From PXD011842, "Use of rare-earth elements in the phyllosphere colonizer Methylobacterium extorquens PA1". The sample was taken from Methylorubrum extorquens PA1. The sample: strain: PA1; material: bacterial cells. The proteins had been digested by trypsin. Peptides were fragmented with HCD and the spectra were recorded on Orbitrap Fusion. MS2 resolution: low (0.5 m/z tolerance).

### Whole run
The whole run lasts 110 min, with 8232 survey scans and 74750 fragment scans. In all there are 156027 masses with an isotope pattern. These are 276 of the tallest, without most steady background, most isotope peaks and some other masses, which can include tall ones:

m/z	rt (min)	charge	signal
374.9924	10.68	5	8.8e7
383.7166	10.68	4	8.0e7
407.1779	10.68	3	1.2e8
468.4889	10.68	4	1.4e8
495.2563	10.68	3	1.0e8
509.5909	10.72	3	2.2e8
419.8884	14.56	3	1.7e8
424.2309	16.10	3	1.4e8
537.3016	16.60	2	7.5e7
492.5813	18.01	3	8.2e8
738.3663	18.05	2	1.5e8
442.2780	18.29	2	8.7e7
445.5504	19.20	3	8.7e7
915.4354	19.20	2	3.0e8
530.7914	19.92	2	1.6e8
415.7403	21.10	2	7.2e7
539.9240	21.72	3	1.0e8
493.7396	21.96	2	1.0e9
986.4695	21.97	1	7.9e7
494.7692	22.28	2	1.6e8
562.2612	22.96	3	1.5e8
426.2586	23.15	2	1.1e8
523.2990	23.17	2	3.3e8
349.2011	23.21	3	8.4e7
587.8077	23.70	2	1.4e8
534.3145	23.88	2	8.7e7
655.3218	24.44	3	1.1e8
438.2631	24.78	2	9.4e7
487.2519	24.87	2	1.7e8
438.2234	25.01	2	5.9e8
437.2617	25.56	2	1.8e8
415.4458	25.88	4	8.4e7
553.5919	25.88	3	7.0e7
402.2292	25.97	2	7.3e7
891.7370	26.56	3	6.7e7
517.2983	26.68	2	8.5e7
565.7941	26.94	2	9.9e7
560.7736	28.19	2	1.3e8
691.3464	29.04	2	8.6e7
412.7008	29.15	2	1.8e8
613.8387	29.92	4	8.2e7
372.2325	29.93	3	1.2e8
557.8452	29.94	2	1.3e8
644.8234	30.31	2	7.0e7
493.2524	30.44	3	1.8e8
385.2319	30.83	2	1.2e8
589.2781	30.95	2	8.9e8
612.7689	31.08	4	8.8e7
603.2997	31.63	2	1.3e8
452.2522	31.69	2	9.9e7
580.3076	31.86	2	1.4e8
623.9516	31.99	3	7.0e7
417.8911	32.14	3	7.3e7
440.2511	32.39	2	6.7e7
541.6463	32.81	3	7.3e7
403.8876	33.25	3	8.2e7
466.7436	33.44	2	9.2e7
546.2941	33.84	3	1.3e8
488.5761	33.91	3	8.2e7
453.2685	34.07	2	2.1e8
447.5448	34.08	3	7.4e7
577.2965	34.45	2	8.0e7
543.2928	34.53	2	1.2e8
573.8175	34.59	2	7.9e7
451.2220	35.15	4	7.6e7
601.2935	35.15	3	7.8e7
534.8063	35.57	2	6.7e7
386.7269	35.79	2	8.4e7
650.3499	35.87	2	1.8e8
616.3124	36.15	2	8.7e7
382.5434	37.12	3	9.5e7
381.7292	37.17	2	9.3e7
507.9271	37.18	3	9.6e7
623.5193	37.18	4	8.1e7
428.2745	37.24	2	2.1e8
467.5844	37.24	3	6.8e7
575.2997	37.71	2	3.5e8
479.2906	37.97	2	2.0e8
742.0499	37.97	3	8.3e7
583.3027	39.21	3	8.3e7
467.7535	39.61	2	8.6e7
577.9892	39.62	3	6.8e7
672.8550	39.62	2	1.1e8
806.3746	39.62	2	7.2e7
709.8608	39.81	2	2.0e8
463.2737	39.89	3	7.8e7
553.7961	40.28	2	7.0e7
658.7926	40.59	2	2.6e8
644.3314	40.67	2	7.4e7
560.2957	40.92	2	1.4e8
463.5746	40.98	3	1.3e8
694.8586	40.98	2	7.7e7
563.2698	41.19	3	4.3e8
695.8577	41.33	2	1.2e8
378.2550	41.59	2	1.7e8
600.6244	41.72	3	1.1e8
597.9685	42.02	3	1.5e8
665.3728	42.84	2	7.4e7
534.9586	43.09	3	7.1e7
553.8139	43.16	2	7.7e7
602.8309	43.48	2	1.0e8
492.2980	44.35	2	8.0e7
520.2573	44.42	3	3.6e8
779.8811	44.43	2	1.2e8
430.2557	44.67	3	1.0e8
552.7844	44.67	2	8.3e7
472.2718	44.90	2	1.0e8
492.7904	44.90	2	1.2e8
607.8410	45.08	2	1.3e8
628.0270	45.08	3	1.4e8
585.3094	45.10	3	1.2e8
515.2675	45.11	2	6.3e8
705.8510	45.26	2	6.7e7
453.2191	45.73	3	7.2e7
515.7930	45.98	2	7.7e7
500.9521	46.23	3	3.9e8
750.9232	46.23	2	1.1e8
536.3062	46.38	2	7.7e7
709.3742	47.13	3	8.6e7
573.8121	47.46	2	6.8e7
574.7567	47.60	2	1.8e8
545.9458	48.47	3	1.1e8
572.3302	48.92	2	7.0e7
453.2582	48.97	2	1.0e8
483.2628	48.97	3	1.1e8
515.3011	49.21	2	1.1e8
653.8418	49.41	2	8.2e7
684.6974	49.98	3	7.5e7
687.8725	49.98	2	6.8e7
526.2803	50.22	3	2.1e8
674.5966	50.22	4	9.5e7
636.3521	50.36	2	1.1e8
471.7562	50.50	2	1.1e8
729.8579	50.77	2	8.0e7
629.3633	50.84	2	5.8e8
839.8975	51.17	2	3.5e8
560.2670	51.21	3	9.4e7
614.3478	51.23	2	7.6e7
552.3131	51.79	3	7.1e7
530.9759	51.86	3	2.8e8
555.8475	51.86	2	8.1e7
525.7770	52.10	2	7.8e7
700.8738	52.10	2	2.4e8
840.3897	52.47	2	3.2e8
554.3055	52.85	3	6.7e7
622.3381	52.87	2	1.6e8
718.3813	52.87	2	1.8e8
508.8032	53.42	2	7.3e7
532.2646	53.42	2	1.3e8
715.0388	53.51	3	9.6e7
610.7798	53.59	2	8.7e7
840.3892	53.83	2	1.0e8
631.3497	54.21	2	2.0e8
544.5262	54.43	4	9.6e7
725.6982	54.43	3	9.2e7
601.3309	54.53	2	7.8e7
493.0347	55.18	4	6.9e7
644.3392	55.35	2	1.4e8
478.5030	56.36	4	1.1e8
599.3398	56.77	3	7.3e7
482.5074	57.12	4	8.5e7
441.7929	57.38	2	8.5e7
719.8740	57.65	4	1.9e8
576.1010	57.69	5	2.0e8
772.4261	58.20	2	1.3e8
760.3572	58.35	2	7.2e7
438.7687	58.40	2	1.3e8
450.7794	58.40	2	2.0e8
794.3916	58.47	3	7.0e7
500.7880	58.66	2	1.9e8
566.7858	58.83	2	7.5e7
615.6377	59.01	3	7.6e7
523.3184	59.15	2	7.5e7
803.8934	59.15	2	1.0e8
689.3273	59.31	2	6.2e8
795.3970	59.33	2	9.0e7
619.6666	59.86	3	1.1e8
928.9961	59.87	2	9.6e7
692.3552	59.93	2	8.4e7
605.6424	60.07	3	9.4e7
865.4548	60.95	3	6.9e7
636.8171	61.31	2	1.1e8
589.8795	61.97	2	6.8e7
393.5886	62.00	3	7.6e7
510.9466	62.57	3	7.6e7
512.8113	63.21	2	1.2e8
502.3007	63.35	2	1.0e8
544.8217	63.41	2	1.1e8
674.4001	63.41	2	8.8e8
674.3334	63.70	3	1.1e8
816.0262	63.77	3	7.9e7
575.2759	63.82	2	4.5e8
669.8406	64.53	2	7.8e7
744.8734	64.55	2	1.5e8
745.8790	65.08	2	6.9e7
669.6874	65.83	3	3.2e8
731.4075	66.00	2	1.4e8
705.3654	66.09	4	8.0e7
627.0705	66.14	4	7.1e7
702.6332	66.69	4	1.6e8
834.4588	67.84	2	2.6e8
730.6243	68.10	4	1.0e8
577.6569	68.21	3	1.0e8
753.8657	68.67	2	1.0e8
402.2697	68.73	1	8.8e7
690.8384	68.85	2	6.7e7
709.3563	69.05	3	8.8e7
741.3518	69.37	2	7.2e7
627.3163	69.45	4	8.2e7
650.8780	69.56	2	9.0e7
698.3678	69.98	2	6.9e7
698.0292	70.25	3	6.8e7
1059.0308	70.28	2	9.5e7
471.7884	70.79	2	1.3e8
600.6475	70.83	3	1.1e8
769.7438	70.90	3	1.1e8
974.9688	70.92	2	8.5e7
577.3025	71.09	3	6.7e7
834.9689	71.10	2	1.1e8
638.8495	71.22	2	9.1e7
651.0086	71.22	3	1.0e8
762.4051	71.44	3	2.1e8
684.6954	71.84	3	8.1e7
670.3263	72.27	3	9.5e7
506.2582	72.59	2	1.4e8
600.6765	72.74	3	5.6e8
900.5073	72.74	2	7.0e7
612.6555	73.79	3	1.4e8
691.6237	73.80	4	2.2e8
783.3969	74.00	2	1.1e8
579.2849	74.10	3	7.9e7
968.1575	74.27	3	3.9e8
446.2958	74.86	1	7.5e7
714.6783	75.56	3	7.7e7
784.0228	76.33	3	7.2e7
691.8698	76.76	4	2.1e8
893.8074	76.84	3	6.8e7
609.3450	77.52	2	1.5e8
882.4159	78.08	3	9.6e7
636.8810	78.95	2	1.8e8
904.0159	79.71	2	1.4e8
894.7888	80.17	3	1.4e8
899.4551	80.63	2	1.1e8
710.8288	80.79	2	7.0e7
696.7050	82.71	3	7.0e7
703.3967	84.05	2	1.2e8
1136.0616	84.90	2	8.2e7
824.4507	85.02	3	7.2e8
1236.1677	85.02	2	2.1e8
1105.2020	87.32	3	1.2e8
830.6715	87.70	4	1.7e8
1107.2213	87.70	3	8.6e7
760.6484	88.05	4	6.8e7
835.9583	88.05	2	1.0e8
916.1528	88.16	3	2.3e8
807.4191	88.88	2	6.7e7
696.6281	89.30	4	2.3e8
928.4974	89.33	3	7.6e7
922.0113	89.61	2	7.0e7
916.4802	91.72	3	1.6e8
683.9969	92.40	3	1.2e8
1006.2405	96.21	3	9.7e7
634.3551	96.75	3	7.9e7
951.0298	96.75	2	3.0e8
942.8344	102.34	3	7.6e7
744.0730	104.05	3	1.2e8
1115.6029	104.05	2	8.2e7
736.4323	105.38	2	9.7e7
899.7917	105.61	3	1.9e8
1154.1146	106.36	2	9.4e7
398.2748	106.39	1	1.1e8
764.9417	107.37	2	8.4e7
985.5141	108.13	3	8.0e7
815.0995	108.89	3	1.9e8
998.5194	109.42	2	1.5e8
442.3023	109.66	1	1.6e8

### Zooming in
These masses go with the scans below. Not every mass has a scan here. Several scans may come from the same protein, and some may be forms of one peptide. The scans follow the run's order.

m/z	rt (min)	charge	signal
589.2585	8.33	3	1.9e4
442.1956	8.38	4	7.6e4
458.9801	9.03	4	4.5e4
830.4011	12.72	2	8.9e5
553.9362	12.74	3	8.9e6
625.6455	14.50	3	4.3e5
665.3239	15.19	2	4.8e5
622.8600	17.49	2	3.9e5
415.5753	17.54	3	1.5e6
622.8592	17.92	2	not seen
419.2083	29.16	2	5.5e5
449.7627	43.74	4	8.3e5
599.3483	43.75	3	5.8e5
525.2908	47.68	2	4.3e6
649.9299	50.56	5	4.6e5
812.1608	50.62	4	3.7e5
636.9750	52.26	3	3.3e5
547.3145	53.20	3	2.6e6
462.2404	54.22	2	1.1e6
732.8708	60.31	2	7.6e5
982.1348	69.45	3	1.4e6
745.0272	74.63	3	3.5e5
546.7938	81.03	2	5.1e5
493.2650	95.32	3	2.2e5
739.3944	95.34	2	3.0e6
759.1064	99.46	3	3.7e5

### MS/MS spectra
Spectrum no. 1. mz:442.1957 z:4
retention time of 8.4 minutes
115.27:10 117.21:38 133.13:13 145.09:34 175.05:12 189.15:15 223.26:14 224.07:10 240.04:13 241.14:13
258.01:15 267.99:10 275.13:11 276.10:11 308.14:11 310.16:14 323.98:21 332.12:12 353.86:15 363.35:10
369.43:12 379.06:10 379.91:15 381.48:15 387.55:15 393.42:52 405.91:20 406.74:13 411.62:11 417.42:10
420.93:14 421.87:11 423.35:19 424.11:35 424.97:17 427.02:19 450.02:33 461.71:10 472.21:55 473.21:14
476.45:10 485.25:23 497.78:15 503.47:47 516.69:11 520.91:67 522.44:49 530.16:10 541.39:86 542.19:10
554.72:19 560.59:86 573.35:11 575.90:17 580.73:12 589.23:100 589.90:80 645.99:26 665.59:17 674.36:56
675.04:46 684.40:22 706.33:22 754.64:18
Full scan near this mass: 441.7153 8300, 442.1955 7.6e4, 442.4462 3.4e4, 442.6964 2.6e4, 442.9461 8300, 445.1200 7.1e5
Annotation:
175.05  y1 +R
472.21  y3 +HC[+57.0215]
684.40  y5 +PD
520.91  y8^2 +AER
393.42  y9^3 +H
645.99  y10^2 +I
674.36  y11^2 +G
450.02  y11^3
754.64  y12^2 +C[+57.0215]
503.47  y12^3
522.44  y13^3 +G
560.59  y15^3 +GG
145.09  b2 +SG
241.14  b4-18
117.21  a2
589.23  b7 or y9^2
473.21  y3 13C
First choice: SGGGC[+57.0215]GIHAERPDHC[+57.0215]R, probability 0.99
Source protein: Zinc/iron-chelating domain-containing protein (KEC54_16225, A0AAX3W9E0, Methylorubrum extorquens)

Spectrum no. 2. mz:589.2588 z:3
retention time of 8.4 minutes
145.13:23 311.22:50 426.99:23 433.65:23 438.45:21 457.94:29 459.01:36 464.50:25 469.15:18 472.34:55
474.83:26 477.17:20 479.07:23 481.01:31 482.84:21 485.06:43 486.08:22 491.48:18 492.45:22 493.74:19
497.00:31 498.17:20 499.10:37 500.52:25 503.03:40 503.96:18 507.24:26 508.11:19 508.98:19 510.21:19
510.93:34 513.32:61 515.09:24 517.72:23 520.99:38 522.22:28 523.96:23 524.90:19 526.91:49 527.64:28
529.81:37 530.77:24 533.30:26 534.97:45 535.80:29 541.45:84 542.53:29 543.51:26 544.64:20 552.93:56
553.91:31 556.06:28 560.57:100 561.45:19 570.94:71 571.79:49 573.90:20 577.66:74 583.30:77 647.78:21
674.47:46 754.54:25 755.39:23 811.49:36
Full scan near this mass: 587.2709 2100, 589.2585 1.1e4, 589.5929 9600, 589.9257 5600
The same neutral mass as scan 1, in a different charge state and at about the same time. Shared peaks include scan 1's b2, y3, y8^2, y11^2, y12^2 and y15^3.
Annotation:
472.34  y3 +HC[+57.0215]R
520.99  y8^2
674.47  y11^2 +GIH
754.54  y12^2 +C[+57.0215]
811.49  y14^2 +GG
560.57  y15^3 +G
145.13  b2 +SG
647.78  b13^2
541.45  y14^3 or b11^2
583.30  precursor-18^3
First choice: SGGGC[+57.0215]GIHAERPDHC[+57.0215]R, probability 0.90
Source protein: Zinc/iron-chelating domain-containing protein (KEC54_16225, A0AAX3W9E0, Methylorubrum extorquens)

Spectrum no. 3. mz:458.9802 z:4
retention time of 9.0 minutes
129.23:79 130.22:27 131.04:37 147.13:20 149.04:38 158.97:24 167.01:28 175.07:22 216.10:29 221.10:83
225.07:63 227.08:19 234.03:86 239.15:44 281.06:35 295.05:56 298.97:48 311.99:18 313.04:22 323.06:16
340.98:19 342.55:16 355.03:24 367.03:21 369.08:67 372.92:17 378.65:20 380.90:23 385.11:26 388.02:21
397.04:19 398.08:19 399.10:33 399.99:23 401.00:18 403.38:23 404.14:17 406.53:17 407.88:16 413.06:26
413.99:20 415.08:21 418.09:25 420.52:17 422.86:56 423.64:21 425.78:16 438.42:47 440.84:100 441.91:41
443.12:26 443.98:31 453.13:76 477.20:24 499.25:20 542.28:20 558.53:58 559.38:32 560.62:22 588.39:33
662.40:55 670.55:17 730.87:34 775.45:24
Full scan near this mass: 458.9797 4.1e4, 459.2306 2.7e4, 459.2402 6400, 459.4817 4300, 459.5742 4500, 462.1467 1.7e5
Annotation:
147.13  y1 +K
234.03  y2 +S
477.20  y5 +AGN[+0.9840]
662.40  y7 +GQ
775.45  y8 +I
558.53  y11^2 +PDK
730.87  y14^2 +TKD
158.97  b2 +AS
453.13  b13^3
216.10  y2-18
131.04  a2
First choice: ASSQTKDPDKIGQAGN[+0.9840]SK, probability 0.98
Source protein: Uncharacterized protein (BK022_24935, A0A1S1P242, Methylorubrum extorquens)

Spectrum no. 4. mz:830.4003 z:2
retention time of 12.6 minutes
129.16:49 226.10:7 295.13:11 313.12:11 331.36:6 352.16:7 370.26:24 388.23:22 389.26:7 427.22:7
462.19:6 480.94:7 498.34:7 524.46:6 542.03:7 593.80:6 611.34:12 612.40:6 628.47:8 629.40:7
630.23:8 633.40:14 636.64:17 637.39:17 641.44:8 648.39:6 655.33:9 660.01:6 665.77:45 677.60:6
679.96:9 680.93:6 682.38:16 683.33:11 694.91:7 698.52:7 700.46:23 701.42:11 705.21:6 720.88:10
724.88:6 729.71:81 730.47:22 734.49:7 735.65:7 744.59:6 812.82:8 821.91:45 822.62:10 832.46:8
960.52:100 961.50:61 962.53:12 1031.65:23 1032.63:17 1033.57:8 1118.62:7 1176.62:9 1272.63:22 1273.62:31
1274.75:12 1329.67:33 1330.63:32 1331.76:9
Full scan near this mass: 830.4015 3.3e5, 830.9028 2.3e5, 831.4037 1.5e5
Annotation:
633.40  y6
734.49  y7 +T
960.52  y9 +PE
480.94  y9^2
1031.65  y10 +A
1118.62  y11 +S
1272.63  y13 +PG
1329.67  y14 +G
665.77  y14^2
729.71  y15^2 +K
331.36  b3 +SDK
388.23  b4 +G
700.46  b8
313.12  b3-18
370.26  b4-18
611.34  b7-18
682.38  b8-18
389.26  b4 13C
701.42  b8 13C
961.50  y9 13C
1032.63  y10 13C
1330.63  y14 13C
First choice: SDKGPGSAPETATTQGR, probability 0.99
Source protein: Uncharacterized protein (BK022_24935, A0A1S1P242, Methylorubrum extorquens)

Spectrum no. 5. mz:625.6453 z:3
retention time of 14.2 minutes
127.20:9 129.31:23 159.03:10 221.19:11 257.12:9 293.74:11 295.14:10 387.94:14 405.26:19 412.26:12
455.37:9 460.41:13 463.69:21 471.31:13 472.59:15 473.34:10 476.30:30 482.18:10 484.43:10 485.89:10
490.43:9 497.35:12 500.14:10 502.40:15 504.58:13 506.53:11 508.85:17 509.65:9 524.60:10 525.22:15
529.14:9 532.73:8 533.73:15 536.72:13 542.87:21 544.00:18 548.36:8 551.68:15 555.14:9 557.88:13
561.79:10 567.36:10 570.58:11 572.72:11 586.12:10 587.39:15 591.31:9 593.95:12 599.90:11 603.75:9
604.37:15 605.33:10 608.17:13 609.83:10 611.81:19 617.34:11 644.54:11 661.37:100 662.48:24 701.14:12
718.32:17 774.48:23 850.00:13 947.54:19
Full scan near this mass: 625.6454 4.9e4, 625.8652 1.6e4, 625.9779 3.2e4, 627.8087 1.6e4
Annotation:
405.26  y4
476.30  y5 +A
604.37  y6 +Q
661.37  y7 +G
774.48  y8 +I
387.94  y8^2
701.14  y13^2
159.03  b2 +AS
718.32  b7
662.48  y7 13C
First choice: ASSQTKDPDK[+43.0058]IGQAGNSK, probability 0.65; or ASSQTK[+43.0058]DPDKIGQAGNSK, probability 0.20; or something else, probability 0.15
These differ only in where the modification sits.
Source protein: Uncharacterized protein (BK022_24935, A0A1S1P242, Methylorubrum extorquens)

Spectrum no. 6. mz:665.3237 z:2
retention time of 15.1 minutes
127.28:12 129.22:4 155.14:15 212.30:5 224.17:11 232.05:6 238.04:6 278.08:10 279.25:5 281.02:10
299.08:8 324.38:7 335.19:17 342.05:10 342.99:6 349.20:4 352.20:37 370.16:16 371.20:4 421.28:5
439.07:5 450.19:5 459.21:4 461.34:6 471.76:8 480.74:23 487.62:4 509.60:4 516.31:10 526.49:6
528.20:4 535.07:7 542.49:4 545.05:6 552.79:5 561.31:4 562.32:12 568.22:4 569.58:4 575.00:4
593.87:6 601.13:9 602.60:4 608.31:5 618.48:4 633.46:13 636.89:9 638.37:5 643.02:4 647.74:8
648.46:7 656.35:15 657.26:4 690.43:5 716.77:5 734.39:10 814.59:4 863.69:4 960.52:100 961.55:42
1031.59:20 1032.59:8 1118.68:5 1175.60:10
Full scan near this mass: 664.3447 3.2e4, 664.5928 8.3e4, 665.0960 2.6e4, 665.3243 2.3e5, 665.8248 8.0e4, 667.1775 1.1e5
Relative to scan 4, this peptide measures about 330.15 Da lighter. Shared peaks include scan 4's y6, y7, y9, y9^2, y10 and y11. Moved by the same mass: that scan's b8 to 370.16 (b5 here).
Annotation:
232.05  y2 +GR
461.34  y4 +TQ
562.32  y5 +T
633.46  y6 +A
734.39  y7 +T
960.52  y9 +PE
480.74  y9^2
1031.59  y10 +A
516.31  y10^2
1118.68  y11 +S
1175.60  y12 +G
636.89  y13^2 +P
155.14  b2 +GP
299.08  b4 +GS
370.16  b5 +A
281.02  b4-18
352.20  b5-18
656.35  precursor-18^2
371.20  b5 13C
961.55  y9 13C
1032.59  y10 13C
First choice: GPGSAPETATTQGR, probability 0.99
Source protein: Uncharacterized protein (BK022_24935, A0A1S1P242, Methylorubrum extorquens)

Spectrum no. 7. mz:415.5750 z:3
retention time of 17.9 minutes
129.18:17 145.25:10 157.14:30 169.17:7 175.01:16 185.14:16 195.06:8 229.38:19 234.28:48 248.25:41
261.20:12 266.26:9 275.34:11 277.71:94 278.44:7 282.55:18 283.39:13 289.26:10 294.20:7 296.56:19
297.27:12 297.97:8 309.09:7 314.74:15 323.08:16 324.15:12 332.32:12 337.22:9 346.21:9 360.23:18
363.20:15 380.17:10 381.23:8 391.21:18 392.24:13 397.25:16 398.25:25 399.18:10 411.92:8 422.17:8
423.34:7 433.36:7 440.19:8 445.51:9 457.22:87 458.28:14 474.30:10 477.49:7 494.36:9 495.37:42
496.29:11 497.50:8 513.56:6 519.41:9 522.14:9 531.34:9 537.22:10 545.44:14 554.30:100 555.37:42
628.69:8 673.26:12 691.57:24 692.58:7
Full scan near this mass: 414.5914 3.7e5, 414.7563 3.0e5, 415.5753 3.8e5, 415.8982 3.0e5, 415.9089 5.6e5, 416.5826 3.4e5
Annotation:
289.26  y2 +NR
360.23  y3 +A
457.22  y4 +P
554.30  y5 +P
277.71  y5^2
398.25  b4
495.37  b5 +P
248.25  b5^2
346.21  b7^2 +PV
157.14  y1-18
440.19  y4-17
458.28  y4 13C
496.29  b5 13C
555.37  y5 13C
First choice: TAKPPPVPPANR, probability 0.99
Source protein: Uncharacterized protein (BK022_24935, A0A1S1P242, Methylorubrum extorquens)

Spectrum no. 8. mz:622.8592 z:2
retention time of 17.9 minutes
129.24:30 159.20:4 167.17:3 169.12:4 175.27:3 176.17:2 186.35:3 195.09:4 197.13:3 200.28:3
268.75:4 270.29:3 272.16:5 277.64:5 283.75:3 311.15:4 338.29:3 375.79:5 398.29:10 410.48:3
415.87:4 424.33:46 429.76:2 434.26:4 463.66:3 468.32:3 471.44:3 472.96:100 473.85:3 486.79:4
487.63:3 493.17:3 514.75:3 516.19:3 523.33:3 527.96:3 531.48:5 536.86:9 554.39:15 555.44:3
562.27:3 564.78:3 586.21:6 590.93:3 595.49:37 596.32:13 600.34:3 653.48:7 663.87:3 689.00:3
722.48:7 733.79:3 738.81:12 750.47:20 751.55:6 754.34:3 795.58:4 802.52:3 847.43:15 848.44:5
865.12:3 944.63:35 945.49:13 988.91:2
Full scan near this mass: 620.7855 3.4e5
Annotation:
175.27  y1 +R
554.39  y5
653.48  y6 +V
750.47  y7 +P
375.79  y7^2
847.43  y8 +P
424.33  y8^2
944.63  y9 +P
472.96  y9^2
536.86  y10^2 +K
398.29  b4
272.16  y2-17
555.44  y5 13C
751.55  y7 13C
848.44  y8 13C
945.49  y9 13C
First choice: TAKPPPVPPANR, probability 0.99
Source protein: Uncharacterized protein (BK022_24935, A0A1S1P242, Methylorubrum extorquens)

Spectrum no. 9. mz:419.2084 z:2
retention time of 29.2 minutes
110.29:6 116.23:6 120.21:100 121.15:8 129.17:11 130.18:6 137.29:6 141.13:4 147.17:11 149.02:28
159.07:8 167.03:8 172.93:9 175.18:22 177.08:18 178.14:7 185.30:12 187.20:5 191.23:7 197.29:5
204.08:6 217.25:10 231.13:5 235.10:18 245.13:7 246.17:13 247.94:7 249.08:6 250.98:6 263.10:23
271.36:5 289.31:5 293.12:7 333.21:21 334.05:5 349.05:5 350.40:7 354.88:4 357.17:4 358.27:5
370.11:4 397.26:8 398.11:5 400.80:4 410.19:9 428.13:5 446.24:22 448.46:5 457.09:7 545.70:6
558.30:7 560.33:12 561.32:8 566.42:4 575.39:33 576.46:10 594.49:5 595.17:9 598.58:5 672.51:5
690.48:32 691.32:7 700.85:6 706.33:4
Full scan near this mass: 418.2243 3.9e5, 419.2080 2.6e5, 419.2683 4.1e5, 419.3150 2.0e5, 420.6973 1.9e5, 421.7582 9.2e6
Annotation:
175.18  y1 +R
246.17  y2 +A
333.21  y3 +S
446.24  y4 +L
575.39  y5 +E
690.48  y6 +D
263.10  b2 +FD
558.30  y5-17
245.13  b2-18
235.10  a2
410.19  precursor-18^2
576.46  y5 13C
691.32  y6 13C
First choice: FDELSAR, probability 0.99
Source protein: Uncharacterized protein (KEC54_17030, A0AAX3W9Q9, Methylorubrum extorquens)

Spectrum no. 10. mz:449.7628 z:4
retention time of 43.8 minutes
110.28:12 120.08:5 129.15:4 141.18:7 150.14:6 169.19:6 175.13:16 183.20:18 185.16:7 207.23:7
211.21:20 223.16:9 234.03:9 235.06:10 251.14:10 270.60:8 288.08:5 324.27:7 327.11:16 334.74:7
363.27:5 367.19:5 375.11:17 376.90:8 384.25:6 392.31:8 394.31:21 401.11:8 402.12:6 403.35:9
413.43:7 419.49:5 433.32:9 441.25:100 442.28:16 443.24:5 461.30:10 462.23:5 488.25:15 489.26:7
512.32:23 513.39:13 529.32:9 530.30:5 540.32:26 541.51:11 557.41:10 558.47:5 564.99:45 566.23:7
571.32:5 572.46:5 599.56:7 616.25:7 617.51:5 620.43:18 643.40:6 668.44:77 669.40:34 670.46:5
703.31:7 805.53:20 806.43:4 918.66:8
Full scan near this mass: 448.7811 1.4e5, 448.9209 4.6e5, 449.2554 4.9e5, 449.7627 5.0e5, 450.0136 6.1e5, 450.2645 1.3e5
Annotation:
175.13  y1 +R
401.11  y3 +PE
571.32  y5 +AV
805.53  y7 +HP
918.66  y8 +I
327.11  b3 +RGI
441.25  b4 +N
540.32  b5 +V
433.32  b12^3
384.25  y3-17
129.15  a1
512.32  a5
403.35  y7^2 or b11-18^3
564.99  y10^2 or b10^2
668.44  y6 or b6
110.28  imm. H
442.28  b4 13C
541.51  b5 13C
806.43  y7 13C
First choice: RGINVQPIIHPAVPER, probability 0.99
Source protein: 8-amino-7-oxononanoate synthase (rkpG, A0A1S1P5A9, Methylorubrum extorquens)

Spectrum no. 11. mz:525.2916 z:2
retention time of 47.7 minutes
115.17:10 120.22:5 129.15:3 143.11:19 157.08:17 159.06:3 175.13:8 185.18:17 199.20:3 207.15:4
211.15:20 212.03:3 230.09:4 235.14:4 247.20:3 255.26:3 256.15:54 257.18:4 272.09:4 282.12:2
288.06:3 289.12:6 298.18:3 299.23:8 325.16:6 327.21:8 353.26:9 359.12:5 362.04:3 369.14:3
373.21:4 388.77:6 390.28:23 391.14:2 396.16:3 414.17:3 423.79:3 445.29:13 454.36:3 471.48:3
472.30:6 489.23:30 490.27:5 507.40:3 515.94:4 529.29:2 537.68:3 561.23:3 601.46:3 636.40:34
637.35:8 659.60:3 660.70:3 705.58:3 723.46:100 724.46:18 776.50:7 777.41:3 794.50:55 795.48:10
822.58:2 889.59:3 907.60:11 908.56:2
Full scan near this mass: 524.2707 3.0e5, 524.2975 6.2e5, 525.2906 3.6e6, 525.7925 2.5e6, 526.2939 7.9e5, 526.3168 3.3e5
Annotation:
175.13  y1 +R
289.12  y2 +N
390.28  y3 +T
489.23  y4 +V
636.40  y5 +F
723.46  y6 +S
794.50  y7 +A
907.60  y8 +L
143.11  b2 +AA
256.15  b3 +L
327.21  b4 +A
414.17  b5 +S
561.23  b6 +F
157.08  y1-18
373.21  y3-17
472.30  y4-17
353.26  y6-18^2
776.50  y7-18
889.59  y8-18
445.29  y8-18^2
396.16  b5-18
115.17  a2
299.23  a4
120.22  imm. F
391.14  y3 13C
490.27  y4 13C
637.35  y5 13C
724.46  y6 13C
795.48  y7 13C
908.56  y8 13C
First choice: AALASFVTNR, probability 0.99
Source protein: 8-amino-7-oxononanoate synthase (rkpG, A0A1S1P5A9, Methylorubrum extorquens)

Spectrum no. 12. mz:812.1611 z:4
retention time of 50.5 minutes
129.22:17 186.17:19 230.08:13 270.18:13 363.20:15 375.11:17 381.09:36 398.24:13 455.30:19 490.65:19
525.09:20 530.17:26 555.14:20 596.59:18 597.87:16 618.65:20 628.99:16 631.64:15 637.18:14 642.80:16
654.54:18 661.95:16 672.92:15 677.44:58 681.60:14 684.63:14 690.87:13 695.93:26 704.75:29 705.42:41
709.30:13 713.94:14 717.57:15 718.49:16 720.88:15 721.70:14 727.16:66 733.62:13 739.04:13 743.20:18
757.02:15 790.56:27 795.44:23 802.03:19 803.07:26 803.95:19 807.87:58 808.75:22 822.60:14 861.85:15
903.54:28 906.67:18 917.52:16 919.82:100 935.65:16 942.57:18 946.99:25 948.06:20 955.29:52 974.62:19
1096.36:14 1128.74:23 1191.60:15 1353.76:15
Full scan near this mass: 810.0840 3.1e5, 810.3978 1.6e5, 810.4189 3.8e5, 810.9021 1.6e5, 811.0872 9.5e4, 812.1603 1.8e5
Annotation:
1128.74  y9
628.99  y10^2 +Q
677.44  y11^2 +P
720.88  y12^2 +S
919.82  y16^2
955.29  y17^2 +A
637.18  y17^3
795.44  b8
398.24  b8^2
555.14  b11^2 +LAE
903.54  b18^2
946.99  b19^2 +S
270.18  b3-17
1191.60  b12-18
1353.76  y11 or y25^2
807.87  precursor-18^4
First choice: TNARPSPALAETKAPANDSPQDFEKLTGYR, probability 0.90
Source protein: 8-amino-7-oxononanoate synthase (rkpG, A0A1S1P5A9, Methylorubrum extorquens)

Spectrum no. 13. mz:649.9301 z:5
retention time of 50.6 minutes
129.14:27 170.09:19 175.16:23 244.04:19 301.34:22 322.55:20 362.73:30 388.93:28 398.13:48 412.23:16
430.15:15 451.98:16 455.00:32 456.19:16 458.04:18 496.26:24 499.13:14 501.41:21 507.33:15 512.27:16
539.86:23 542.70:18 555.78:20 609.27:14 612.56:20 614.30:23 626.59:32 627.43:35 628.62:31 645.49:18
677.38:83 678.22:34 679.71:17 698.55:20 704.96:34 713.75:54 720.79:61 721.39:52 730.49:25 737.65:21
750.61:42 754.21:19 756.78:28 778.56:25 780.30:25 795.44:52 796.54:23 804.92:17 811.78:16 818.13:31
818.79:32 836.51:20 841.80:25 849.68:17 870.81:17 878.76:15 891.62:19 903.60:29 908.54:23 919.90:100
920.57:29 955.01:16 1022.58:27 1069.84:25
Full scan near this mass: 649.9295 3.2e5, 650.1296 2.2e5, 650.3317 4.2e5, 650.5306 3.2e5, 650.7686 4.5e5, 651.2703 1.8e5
Same neutral mass as scan 12, at another charge and at about the same time. Recurring here: that scan's b8, b8^2, b18^2, y11^2, y12^2, y16^2 and y17^2.
Annotation:
175.16  y1 +R
496.26  y4 +TGY
609.27  y5 +L
737.65  y6 +K
507.33  y8^2 +FE
677.38  y11^2 +PQD
720.79  y12^2 +S
870.81  y15^2 +AND
919.90  y16^2 +P
955.01  y17^2 +A
1069.84  y19^2 +TK
713.75  y19^3
818.13  y22^3 +LAE
627.43  b6
362.73  b7^2 +P
795.44  b8 +A
398.13  b8^2
908.54  b9 +L
455.00  b9^2
704.96  b14^2
903.60  b18^2
512.27  a5
796.54  b8 13C
First choice: TNARPSPALAETKAPANDSPQDFEKLTGYR, probability 0.99
Source protein: 8-amino-7-oxononanoate synthase (rkpG, A0A1S1P5A9, Methylorubrum extorquens)

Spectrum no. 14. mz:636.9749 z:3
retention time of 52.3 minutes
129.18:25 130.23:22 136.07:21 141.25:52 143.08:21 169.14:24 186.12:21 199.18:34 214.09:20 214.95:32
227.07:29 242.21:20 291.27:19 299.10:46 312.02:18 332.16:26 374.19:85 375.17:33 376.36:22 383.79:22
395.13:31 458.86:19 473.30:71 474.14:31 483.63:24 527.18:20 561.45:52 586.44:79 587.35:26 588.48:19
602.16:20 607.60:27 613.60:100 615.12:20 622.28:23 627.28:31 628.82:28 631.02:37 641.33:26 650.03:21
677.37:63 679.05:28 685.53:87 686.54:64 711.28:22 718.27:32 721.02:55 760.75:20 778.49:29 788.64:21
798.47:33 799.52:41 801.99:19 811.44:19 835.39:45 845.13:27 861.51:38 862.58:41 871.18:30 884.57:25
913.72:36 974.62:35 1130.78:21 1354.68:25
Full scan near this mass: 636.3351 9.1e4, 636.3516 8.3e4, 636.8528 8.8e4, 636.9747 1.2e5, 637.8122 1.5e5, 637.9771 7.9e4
Relative to scan 13, this peptide measures about 1336.71 Da lighter. The peaks in common include that scan's y11^2, y12^2 and y15^2.
Annotation:
395.13  y3 +GYR
628.82  y10^2
677.37  y11^2 +P
721.02  y12^2 +S
778.49  y13^2 +D
835.39  y14^2 +N
871.18  y15^2 +A
613.60  y16^3 +P
169.14  b2 +AP
141.25  a2
631.02  precursor-18^3
136.07  imm. Y
First choice: APANDSPQDFEKLTGYR, probability 0.90
Source protein: 8-amino-7-oxononanoate synthase (rkpG, A0A1S1P5A9, Methylorubrum extorquens)

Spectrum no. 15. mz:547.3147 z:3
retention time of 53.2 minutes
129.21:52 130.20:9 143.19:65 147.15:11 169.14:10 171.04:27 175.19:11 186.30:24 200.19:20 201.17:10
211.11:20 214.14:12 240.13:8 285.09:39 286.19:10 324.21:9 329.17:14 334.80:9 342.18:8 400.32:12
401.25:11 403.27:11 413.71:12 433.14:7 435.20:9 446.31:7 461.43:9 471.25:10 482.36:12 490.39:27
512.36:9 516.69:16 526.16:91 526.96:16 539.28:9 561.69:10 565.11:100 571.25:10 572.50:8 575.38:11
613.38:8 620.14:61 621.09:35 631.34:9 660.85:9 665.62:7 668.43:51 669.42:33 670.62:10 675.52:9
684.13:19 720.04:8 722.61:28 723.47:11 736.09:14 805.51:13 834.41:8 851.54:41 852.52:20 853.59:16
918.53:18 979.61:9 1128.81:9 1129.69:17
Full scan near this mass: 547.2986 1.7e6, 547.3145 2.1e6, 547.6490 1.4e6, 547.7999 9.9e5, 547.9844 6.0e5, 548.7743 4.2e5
Compared with scan 10, the neutral mass is about 156.10 Da lighter. Shared peaks include that scan's y1, y5, y7 and y8. Shifted by that mass: scan 10's b3 to 171.04 (b2 here), b4 to 285.09 (b3 here).
Annotation:
175.19  y1 +R
571.25  y5
668.43  y6 +P
334.80  y6^2
805.51  y7 +H
403.27  y7^2
918.53  y8 +I
516.69  y9^2 +I
1128.81  y10 +P
565.11  y10^2
171.04  b2 +GI
285.09  b3 +N
512.36  b5 +VQ
722.61  b7 +PI
482.36  y4-18
143.19  a2
620.14  b12^2 or y11-18^2
723.47  b7 13C
First choice: GINVQPIIHPAVPER, probability 0.99
Source protein: 8-amino-7-oxononanoate synthase (rkpG, A0A1S1P5A9, Methylorubrum extorquens)

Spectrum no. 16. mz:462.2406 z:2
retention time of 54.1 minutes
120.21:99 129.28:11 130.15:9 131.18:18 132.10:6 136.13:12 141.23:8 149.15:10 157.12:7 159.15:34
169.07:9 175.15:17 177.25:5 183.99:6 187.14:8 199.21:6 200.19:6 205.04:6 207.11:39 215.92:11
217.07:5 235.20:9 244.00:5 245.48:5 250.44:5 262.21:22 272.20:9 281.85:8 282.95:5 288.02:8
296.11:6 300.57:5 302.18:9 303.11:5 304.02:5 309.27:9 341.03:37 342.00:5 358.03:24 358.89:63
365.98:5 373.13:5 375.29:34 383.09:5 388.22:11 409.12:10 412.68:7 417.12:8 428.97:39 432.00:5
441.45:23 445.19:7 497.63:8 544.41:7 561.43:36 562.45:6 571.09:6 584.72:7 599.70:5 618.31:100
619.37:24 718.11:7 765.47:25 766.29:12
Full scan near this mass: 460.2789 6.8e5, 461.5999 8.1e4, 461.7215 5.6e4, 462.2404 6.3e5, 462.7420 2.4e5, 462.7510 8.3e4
Annotation:
175.15  y1 +R
262.21  y2 +S
375.29  y3 +I
561.43  y4 +W
618.31  y5 +G
765.47  y6 +F
157.12  y1-18
544.41  y4-17
141.23  b2-18
131.18  a2
120.21  imm. F
562.45  y4 13C
619.37  y5 13C
766.29  y6 13C
First choice: ASFGWISR, probability 0.99
Source protein: Uncharacterized protein (KEC54_17030, A0AAX3W9Q9, Methylorubrum extorquens)

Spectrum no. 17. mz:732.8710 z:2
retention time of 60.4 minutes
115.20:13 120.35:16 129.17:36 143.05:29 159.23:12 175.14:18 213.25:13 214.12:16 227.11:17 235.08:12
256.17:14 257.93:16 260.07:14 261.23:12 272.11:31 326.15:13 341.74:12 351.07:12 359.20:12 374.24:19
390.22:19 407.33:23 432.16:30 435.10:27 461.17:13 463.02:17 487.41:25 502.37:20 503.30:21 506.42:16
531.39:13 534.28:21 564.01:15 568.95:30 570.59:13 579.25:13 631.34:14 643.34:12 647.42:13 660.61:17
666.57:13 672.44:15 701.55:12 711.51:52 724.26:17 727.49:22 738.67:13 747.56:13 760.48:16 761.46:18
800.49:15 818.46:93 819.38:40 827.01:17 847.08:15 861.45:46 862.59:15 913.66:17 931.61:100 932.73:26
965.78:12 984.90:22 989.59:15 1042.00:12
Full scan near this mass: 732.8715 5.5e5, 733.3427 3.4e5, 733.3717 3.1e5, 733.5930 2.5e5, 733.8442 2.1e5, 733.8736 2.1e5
Annotation:
175.14  y1 +R
432.16  y4 +AGE
761.46  y7 +TLD
818.46  y8 +G
931.61  y9 +L
143.05  b2 +AA
272.11  b3 +E
435.10  b4 +Y
534.28  b5 +V
647.42  b6 +L
643.34  y6-17
115.20  a2
819.38  y8 13C
932.73  y9 13C
First choice: AAEYVLGTLDAGER, probability 0.99
Source protein: Anti-sigma K factor RskA C-terminal domain-containing protein (TK0001_1604, A0A2N9ALG9, Methylorubrum extorquens)

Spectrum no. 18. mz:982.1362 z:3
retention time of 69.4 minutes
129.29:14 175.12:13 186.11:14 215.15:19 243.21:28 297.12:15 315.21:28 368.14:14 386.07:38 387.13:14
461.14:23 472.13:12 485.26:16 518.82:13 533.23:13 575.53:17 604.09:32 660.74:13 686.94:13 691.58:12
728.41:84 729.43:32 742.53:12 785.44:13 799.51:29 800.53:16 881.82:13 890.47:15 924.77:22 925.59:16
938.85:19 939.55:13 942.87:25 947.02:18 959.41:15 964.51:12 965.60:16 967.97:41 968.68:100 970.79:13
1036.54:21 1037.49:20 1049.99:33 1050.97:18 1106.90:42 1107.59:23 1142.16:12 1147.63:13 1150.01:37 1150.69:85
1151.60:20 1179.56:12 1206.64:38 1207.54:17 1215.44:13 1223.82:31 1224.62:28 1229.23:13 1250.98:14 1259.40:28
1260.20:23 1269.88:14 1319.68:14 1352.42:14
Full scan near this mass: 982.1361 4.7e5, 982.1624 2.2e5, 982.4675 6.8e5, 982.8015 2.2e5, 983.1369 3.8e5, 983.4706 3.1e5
Annotation:
175.12  y1 +R
461.14  y5
728.41  y8 +PAV
1036.54  y11 +NGH
518.82  y11^2
575.53  y12^2 +L
1206.64  y13 +G
604.09  y13^2
1319.68  y14 +L
660.74  y14^2
799.51  y16^2 +DY
924.77  y18^2 +SY
967.97  y19^2 +S
1049.99  y20^2 +Y
1106.90  y21^2 +N
1150.01  y22^2 +S
1223.82  y23^2 +F
1259.40  y24^2 +A
243.21  b2 +IE
215.15  a2
729.43  y8 13C
1207.54  y13 13C
First choice: IEGQAFSNYSSYDYLGLNGHPAVSGAAR, probability 0.99
Source protein: 8-amino-7-oxononanoate synthase (rkpG, A0A1S1P5A9, Methylorubrum extorquens)

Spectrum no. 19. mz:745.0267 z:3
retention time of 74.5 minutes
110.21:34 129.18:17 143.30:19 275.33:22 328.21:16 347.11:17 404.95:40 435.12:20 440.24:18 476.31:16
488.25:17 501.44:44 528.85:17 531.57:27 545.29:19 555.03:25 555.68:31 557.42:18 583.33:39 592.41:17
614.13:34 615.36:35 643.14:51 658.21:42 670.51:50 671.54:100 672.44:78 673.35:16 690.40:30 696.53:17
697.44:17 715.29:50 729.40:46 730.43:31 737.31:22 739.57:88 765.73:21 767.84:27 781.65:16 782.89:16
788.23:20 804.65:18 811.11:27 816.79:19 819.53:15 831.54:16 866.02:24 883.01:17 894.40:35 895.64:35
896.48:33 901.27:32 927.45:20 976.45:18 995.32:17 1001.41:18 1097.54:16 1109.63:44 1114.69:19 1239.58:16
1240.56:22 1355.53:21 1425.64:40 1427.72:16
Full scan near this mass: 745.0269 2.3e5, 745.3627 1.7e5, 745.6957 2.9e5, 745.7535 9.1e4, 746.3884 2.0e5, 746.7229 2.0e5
Annotation:
501.44  y5
671.54  y7 +GL
404.95  y8^2 +H
440.24  y9^2 +A
1109.63  y11 +DD
555.68  y11^2
670.51  y13^2 +MV
435.12  b3 +RYD
894.40  b6 +C[+57.0215]WL
1239.58  b9 +MVD
1425.64  b11 +DA
895.64  b15^2
1001.41  b17^2 +VL
328.21  y3-17
129.18  a1
110.21  imm. H
First choice: RYDC[+57.0215]WLMVDDAHGLGVLGR, probability 0.99
Source protein: 8-amino-7-oxononanoate synthase (rkpG, A0A1S1P5A9, Methylorubrum extorquens)

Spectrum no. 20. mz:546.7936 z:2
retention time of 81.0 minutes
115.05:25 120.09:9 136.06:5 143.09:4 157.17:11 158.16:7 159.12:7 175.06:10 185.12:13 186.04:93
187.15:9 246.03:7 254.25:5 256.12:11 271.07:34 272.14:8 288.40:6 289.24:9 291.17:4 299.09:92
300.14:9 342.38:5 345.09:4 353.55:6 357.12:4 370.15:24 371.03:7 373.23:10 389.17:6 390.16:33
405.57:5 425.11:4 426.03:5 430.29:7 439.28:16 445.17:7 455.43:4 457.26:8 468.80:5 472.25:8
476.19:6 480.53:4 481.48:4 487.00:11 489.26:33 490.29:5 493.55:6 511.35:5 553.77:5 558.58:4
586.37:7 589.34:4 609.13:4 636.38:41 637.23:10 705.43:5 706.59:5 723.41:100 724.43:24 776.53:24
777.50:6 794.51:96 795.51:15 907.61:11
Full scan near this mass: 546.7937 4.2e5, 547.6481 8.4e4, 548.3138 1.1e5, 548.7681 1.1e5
Relative to scan 11, this peptide measures about 43.00 Da heavier. The peaks in common include that scan's y1, y2, y3, y4, y5, y6, y7 and y8. Moved by the same mass: scan 11's b2 to 186.04, b3 to 299.09, b4 to 370.15, b5 to 457.26.
Annotation:
175.06  y1 +R
289.24  y2 +N
390.16  y3 +T
489.26  y4 +V
636.38  y5 +F
723.41  y6 +S
794.51  y7 +A
907.61  y8 +L
115.05  b1 +[+43.0058]-A
186.04  b2 +A
299.09  b3 +L
370.15  b4 +A
457.26  b5 +S
157.17  y1-18
373.23  y3-17
472.25  y4-17
705.43  y6-18
439.28  b5-18
586.37  b6-18
271.07  a3
120.09  imm. F
371.03  b4 13C
490.29  y4 13C
637.23  y5 13C
724.43  y6 13C
795.51  y7 13C
First choice: [+43.0058]-AALASFVTNR, probability 0.90
Source protein: 8-amino-7-oxononanoate synthase (rkpG, A0A1S1P5A9, Methylorubrum extorquens)

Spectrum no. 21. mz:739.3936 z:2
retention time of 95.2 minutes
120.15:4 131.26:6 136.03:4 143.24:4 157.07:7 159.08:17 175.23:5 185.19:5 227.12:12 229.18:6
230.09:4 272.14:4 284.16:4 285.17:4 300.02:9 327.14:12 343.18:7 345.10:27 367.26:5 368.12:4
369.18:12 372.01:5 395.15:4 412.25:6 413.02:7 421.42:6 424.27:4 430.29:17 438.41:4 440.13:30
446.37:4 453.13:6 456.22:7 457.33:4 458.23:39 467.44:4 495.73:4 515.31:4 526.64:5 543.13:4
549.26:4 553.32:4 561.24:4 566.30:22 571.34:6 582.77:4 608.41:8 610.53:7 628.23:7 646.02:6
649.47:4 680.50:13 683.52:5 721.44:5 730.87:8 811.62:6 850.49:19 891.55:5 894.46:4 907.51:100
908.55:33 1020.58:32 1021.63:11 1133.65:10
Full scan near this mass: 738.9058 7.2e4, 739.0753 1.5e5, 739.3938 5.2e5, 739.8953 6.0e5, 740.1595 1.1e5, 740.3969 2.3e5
Annotation:
175.23  y1 +R
566.30  y4 +PFF
680.50  y5 +N
850.49  y7 +LG
907.51  y8 +G
1020.58  y9 +I
1133.65  y10 +L
159.08  b2 +SA
230.09  b3 +A
345.10  b4 +D
458.23  b5 +L
571.34  b6 +I
628.23  b7 +G
157.07  y1-18
549.26  y4-17
327.14  b4-18
440.13  b5-18
553.32  b6-18
894.46  b10-18
430.29  a5
120.15  imm. F
908.55  y8 13C
1021.63  y9 13C
First choice: SAADLIGLGNPFFR, probability 0.99
Source protein: 8-amino-7-oxononanoate synthase (rkpG, A0A1S1P5A9, Methylorubrum extorquens)

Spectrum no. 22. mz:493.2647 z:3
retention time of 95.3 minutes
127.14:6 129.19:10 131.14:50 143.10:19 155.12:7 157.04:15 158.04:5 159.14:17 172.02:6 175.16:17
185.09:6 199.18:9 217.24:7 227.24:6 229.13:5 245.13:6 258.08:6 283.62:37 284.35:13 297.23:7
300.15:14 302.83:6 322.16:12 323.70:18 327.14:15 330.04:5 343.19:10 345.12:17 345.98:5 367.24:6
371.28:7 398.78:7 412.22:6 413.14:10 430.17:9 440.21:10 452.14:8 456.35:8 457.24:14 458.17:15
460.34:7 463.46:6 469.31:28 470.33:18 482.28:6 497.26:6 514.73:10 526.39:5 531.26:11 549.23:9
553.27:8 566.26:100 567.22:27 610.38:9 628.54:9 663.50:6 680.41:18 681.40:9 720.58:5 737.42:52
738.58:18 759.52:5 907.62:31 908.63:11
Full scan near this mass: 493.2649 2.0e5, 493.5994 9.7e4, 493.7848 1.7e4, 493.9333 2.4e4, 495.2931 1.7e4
Same neutral mass as scan 21, at another charge and at about the same time. Recurring here: scan 21's b2, b4, b5, y1, y4, y5 and y8.
Annotation:
175.16  y1 +R
322.16  y2 +F
469.31  y3 +F
566.26  y4 +P
283.62  y4^2
680.41  y5 +N
737.42  y6 +G
907.62  y8 +GL
159.14  b2 +SA
345.12  b4 +AD
458.17  b5 +L
371.28  b8^2 +IGL
457.24  b10^2 +GN
327.14  b4-18
440.21  b5-18
553.27  b6-18
610.38  b7-18
131.14  a2
567.22  y4 13C
681.40  y5 13C
738.58  y6 13C
908.63  y8 13C
First choice: SAADLIGLGNPFFR, probability 0.99
Source protein: 8-amino-7-oxononanoate synthase (rkpG, A0A1S1P5A9, Methylorubrum extorquens)

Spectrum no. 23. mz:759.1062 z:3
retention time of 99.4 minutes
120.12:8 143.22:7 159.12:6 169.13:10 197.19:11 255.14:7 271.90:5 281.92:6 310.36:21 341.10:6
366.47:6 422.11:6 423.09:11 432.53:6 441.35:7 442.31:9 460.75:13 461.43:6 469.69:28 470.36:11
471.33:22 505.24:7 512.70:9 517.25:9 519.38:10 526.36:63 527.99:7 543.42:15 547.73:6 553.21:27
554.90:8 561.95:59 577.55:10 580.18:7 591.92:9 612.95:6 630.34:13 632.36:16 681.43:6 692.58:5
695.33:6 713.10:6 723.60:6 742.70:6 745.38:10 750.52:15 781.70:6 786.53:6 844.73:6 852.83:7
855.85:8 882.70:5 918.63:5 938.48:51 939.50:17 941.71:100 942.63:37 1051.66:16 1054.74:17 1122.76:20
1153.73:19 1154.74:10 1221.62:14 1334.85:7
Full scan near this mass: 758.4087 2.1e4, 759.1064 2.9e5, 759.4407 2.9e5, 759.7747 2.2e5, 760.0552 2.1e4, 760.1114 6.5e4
Annotation:
519.38  y5
632.36  y6 +I
745.38  y7 +I
844.73  y8 +V
423.09  y8^2
941.71  y9 +P
471.33  y9^2
1054.74  y10 +I
527.99  y10^2
1153.73  y11 +V
577.55  y11^2
612.95  y12^2 +A
422.11  b4
580.18  b6 +TG
681.43  b7 +T
441.35  b9^2 +SL
938.48  b10 +G
469.69  b10^2
1051.66  b11 +L
526.36  b11^2
1122.76  b12 +A
561.95  b12^2
1221.62  b13 +V
1334.85  b14 +I
918.63  y19-18^2
505.24  b5-18
750.52  b8-18
517.25  b11-18^2
553.21  b12-18^2 or b12-17^2
939.50  b10 13C
942.63  y9 13C
1154.74  y11 13C
First choice: HGLNTGTSLGLAVIPVIIGDSLK, probability 0.99
Source protein: 8-amino-7-oxononanoate synthase (rkpG, A0A1S1P5A9, Methylorubrum extorquens)

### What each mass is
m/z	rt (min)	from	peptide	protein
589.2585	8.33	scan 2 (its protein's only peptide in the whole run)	SGGGC[+57.0215]GIHAERPDHC[+57.0215]R	Zinc/iron-chelating domain-containing protein (A0AAX3W9E0) (rests on one peptide)
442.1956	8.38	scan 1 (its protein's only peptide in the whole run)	SGGGC[+57.0215]GIHAERPDHC[+57.0215]R	Zinc/iron-chelating domain-containing protein (A0AAX3W9E0) (rests on one peptide)
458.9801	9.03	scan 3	ASSQTKDPDKIGQAGN[+0.9840]SK	Uncharacterized protein (A0A1S1P242)
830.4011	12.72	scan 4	SDKGPGSAPETATTQGR	Uncharacterized protein (A0A1S1P242)
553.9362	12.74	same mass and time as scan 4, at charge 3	SDKGPGSAPETATTQGR	Uncharacterized protein (A0A1S1P242)
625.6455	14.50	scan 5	ASSQTKDPDK[+43.0058]IGQAGNSK (site uncertain)	Uncharacterized protein (A0A1S1P242)
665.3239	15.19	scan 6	GPGSAPETATTQGR	Uncharacterized protein (A0A1S1P242)
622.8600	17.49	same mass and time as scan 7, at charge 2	TAKPPPVPPANR	Uncharacterized protein (A0A1S1P242)
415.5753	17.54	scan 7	TAKPPPVPPANR	Uncharacterized protein (A0A1S1P242)
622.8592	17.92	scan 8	TAKPPPVPPANR	Uncharacterized protein (A0A1S1P242)
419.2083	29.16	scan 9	FDELSAR	Uncharacterized protein (A0AAX3W9Q9)
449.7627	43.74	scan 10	RGINVQPIIHPAVPER	rkpG
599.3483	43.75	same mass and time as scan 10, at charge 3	RGINVQPIIHPAVPER	rkpG
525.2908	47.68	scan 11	AALASFVTNR	rkpG
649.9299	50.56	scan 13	TNARPSPALAETKAPANDSPQDFEKLTGYR	rkpG
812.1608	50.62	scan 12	TNARPSPALAETKAPANDSPQDFEKLTGYR	rkpG
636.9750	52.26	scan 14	APANDSPQDFEKLTGYR	rkpG
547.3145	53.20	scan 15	GINVQPIIHPAVPER	rkpG
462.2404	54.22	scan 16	ASFGWISR	Uncharacterized protein (A0AAX3W9Q9)
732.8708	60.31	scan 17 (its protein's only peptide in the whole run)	AAEYVLGTLDAGER	Anti-sigma K factor RskA C-terminal domain-containing protein (A0A2N9ALG9) (rests on one peptide)
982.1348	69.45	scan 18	IEGQAFSNYSSYDYLGLNGHPAVSGAAR	rkpG
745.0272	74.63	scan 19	RYDC[+57.0215]WLMVDDAHGLGVLGR	rkpG
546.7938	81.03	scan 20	[+43.0058]-AALASFVTNR	rkpG
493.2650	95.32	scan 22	SAADLIGLGNPFFR	rkpG
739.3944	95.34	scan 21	SAADLIGLGNPFFR	rkpG
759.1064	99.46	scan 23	HGLNTGTSLGLAVIPVIIGDSLK	rkpG

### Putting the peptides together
- Scans 3, 4, 5, 6, 7 and 8: 4 peptides of Uncharacterized protein (BK022_24935, A0A1S1P242, Methylorubrum extorquens). These scans cover residues 2-48 of its 60 residues.
- Scans 9 and 16: 2 peptides of Uncharacterized protein (KEC54_17030, A0AAX3W9Q9, Methylorubrum extorquens). These scans cover residues 32-46 of its 87 residues.
- Scans 10, 11, 12, 13, 14, 15, 18, 19, 20, 21, 22 and 23: 9 peptides of 8-amino-7-oxononanoate synthase (rkpG, A0A1S1P5A9, Methylorubrum extorquens). These scans cover residues 12-21, 25-54, 61-74, 86-113, 248-266, 362-384 and 395-410 of its 457 residues.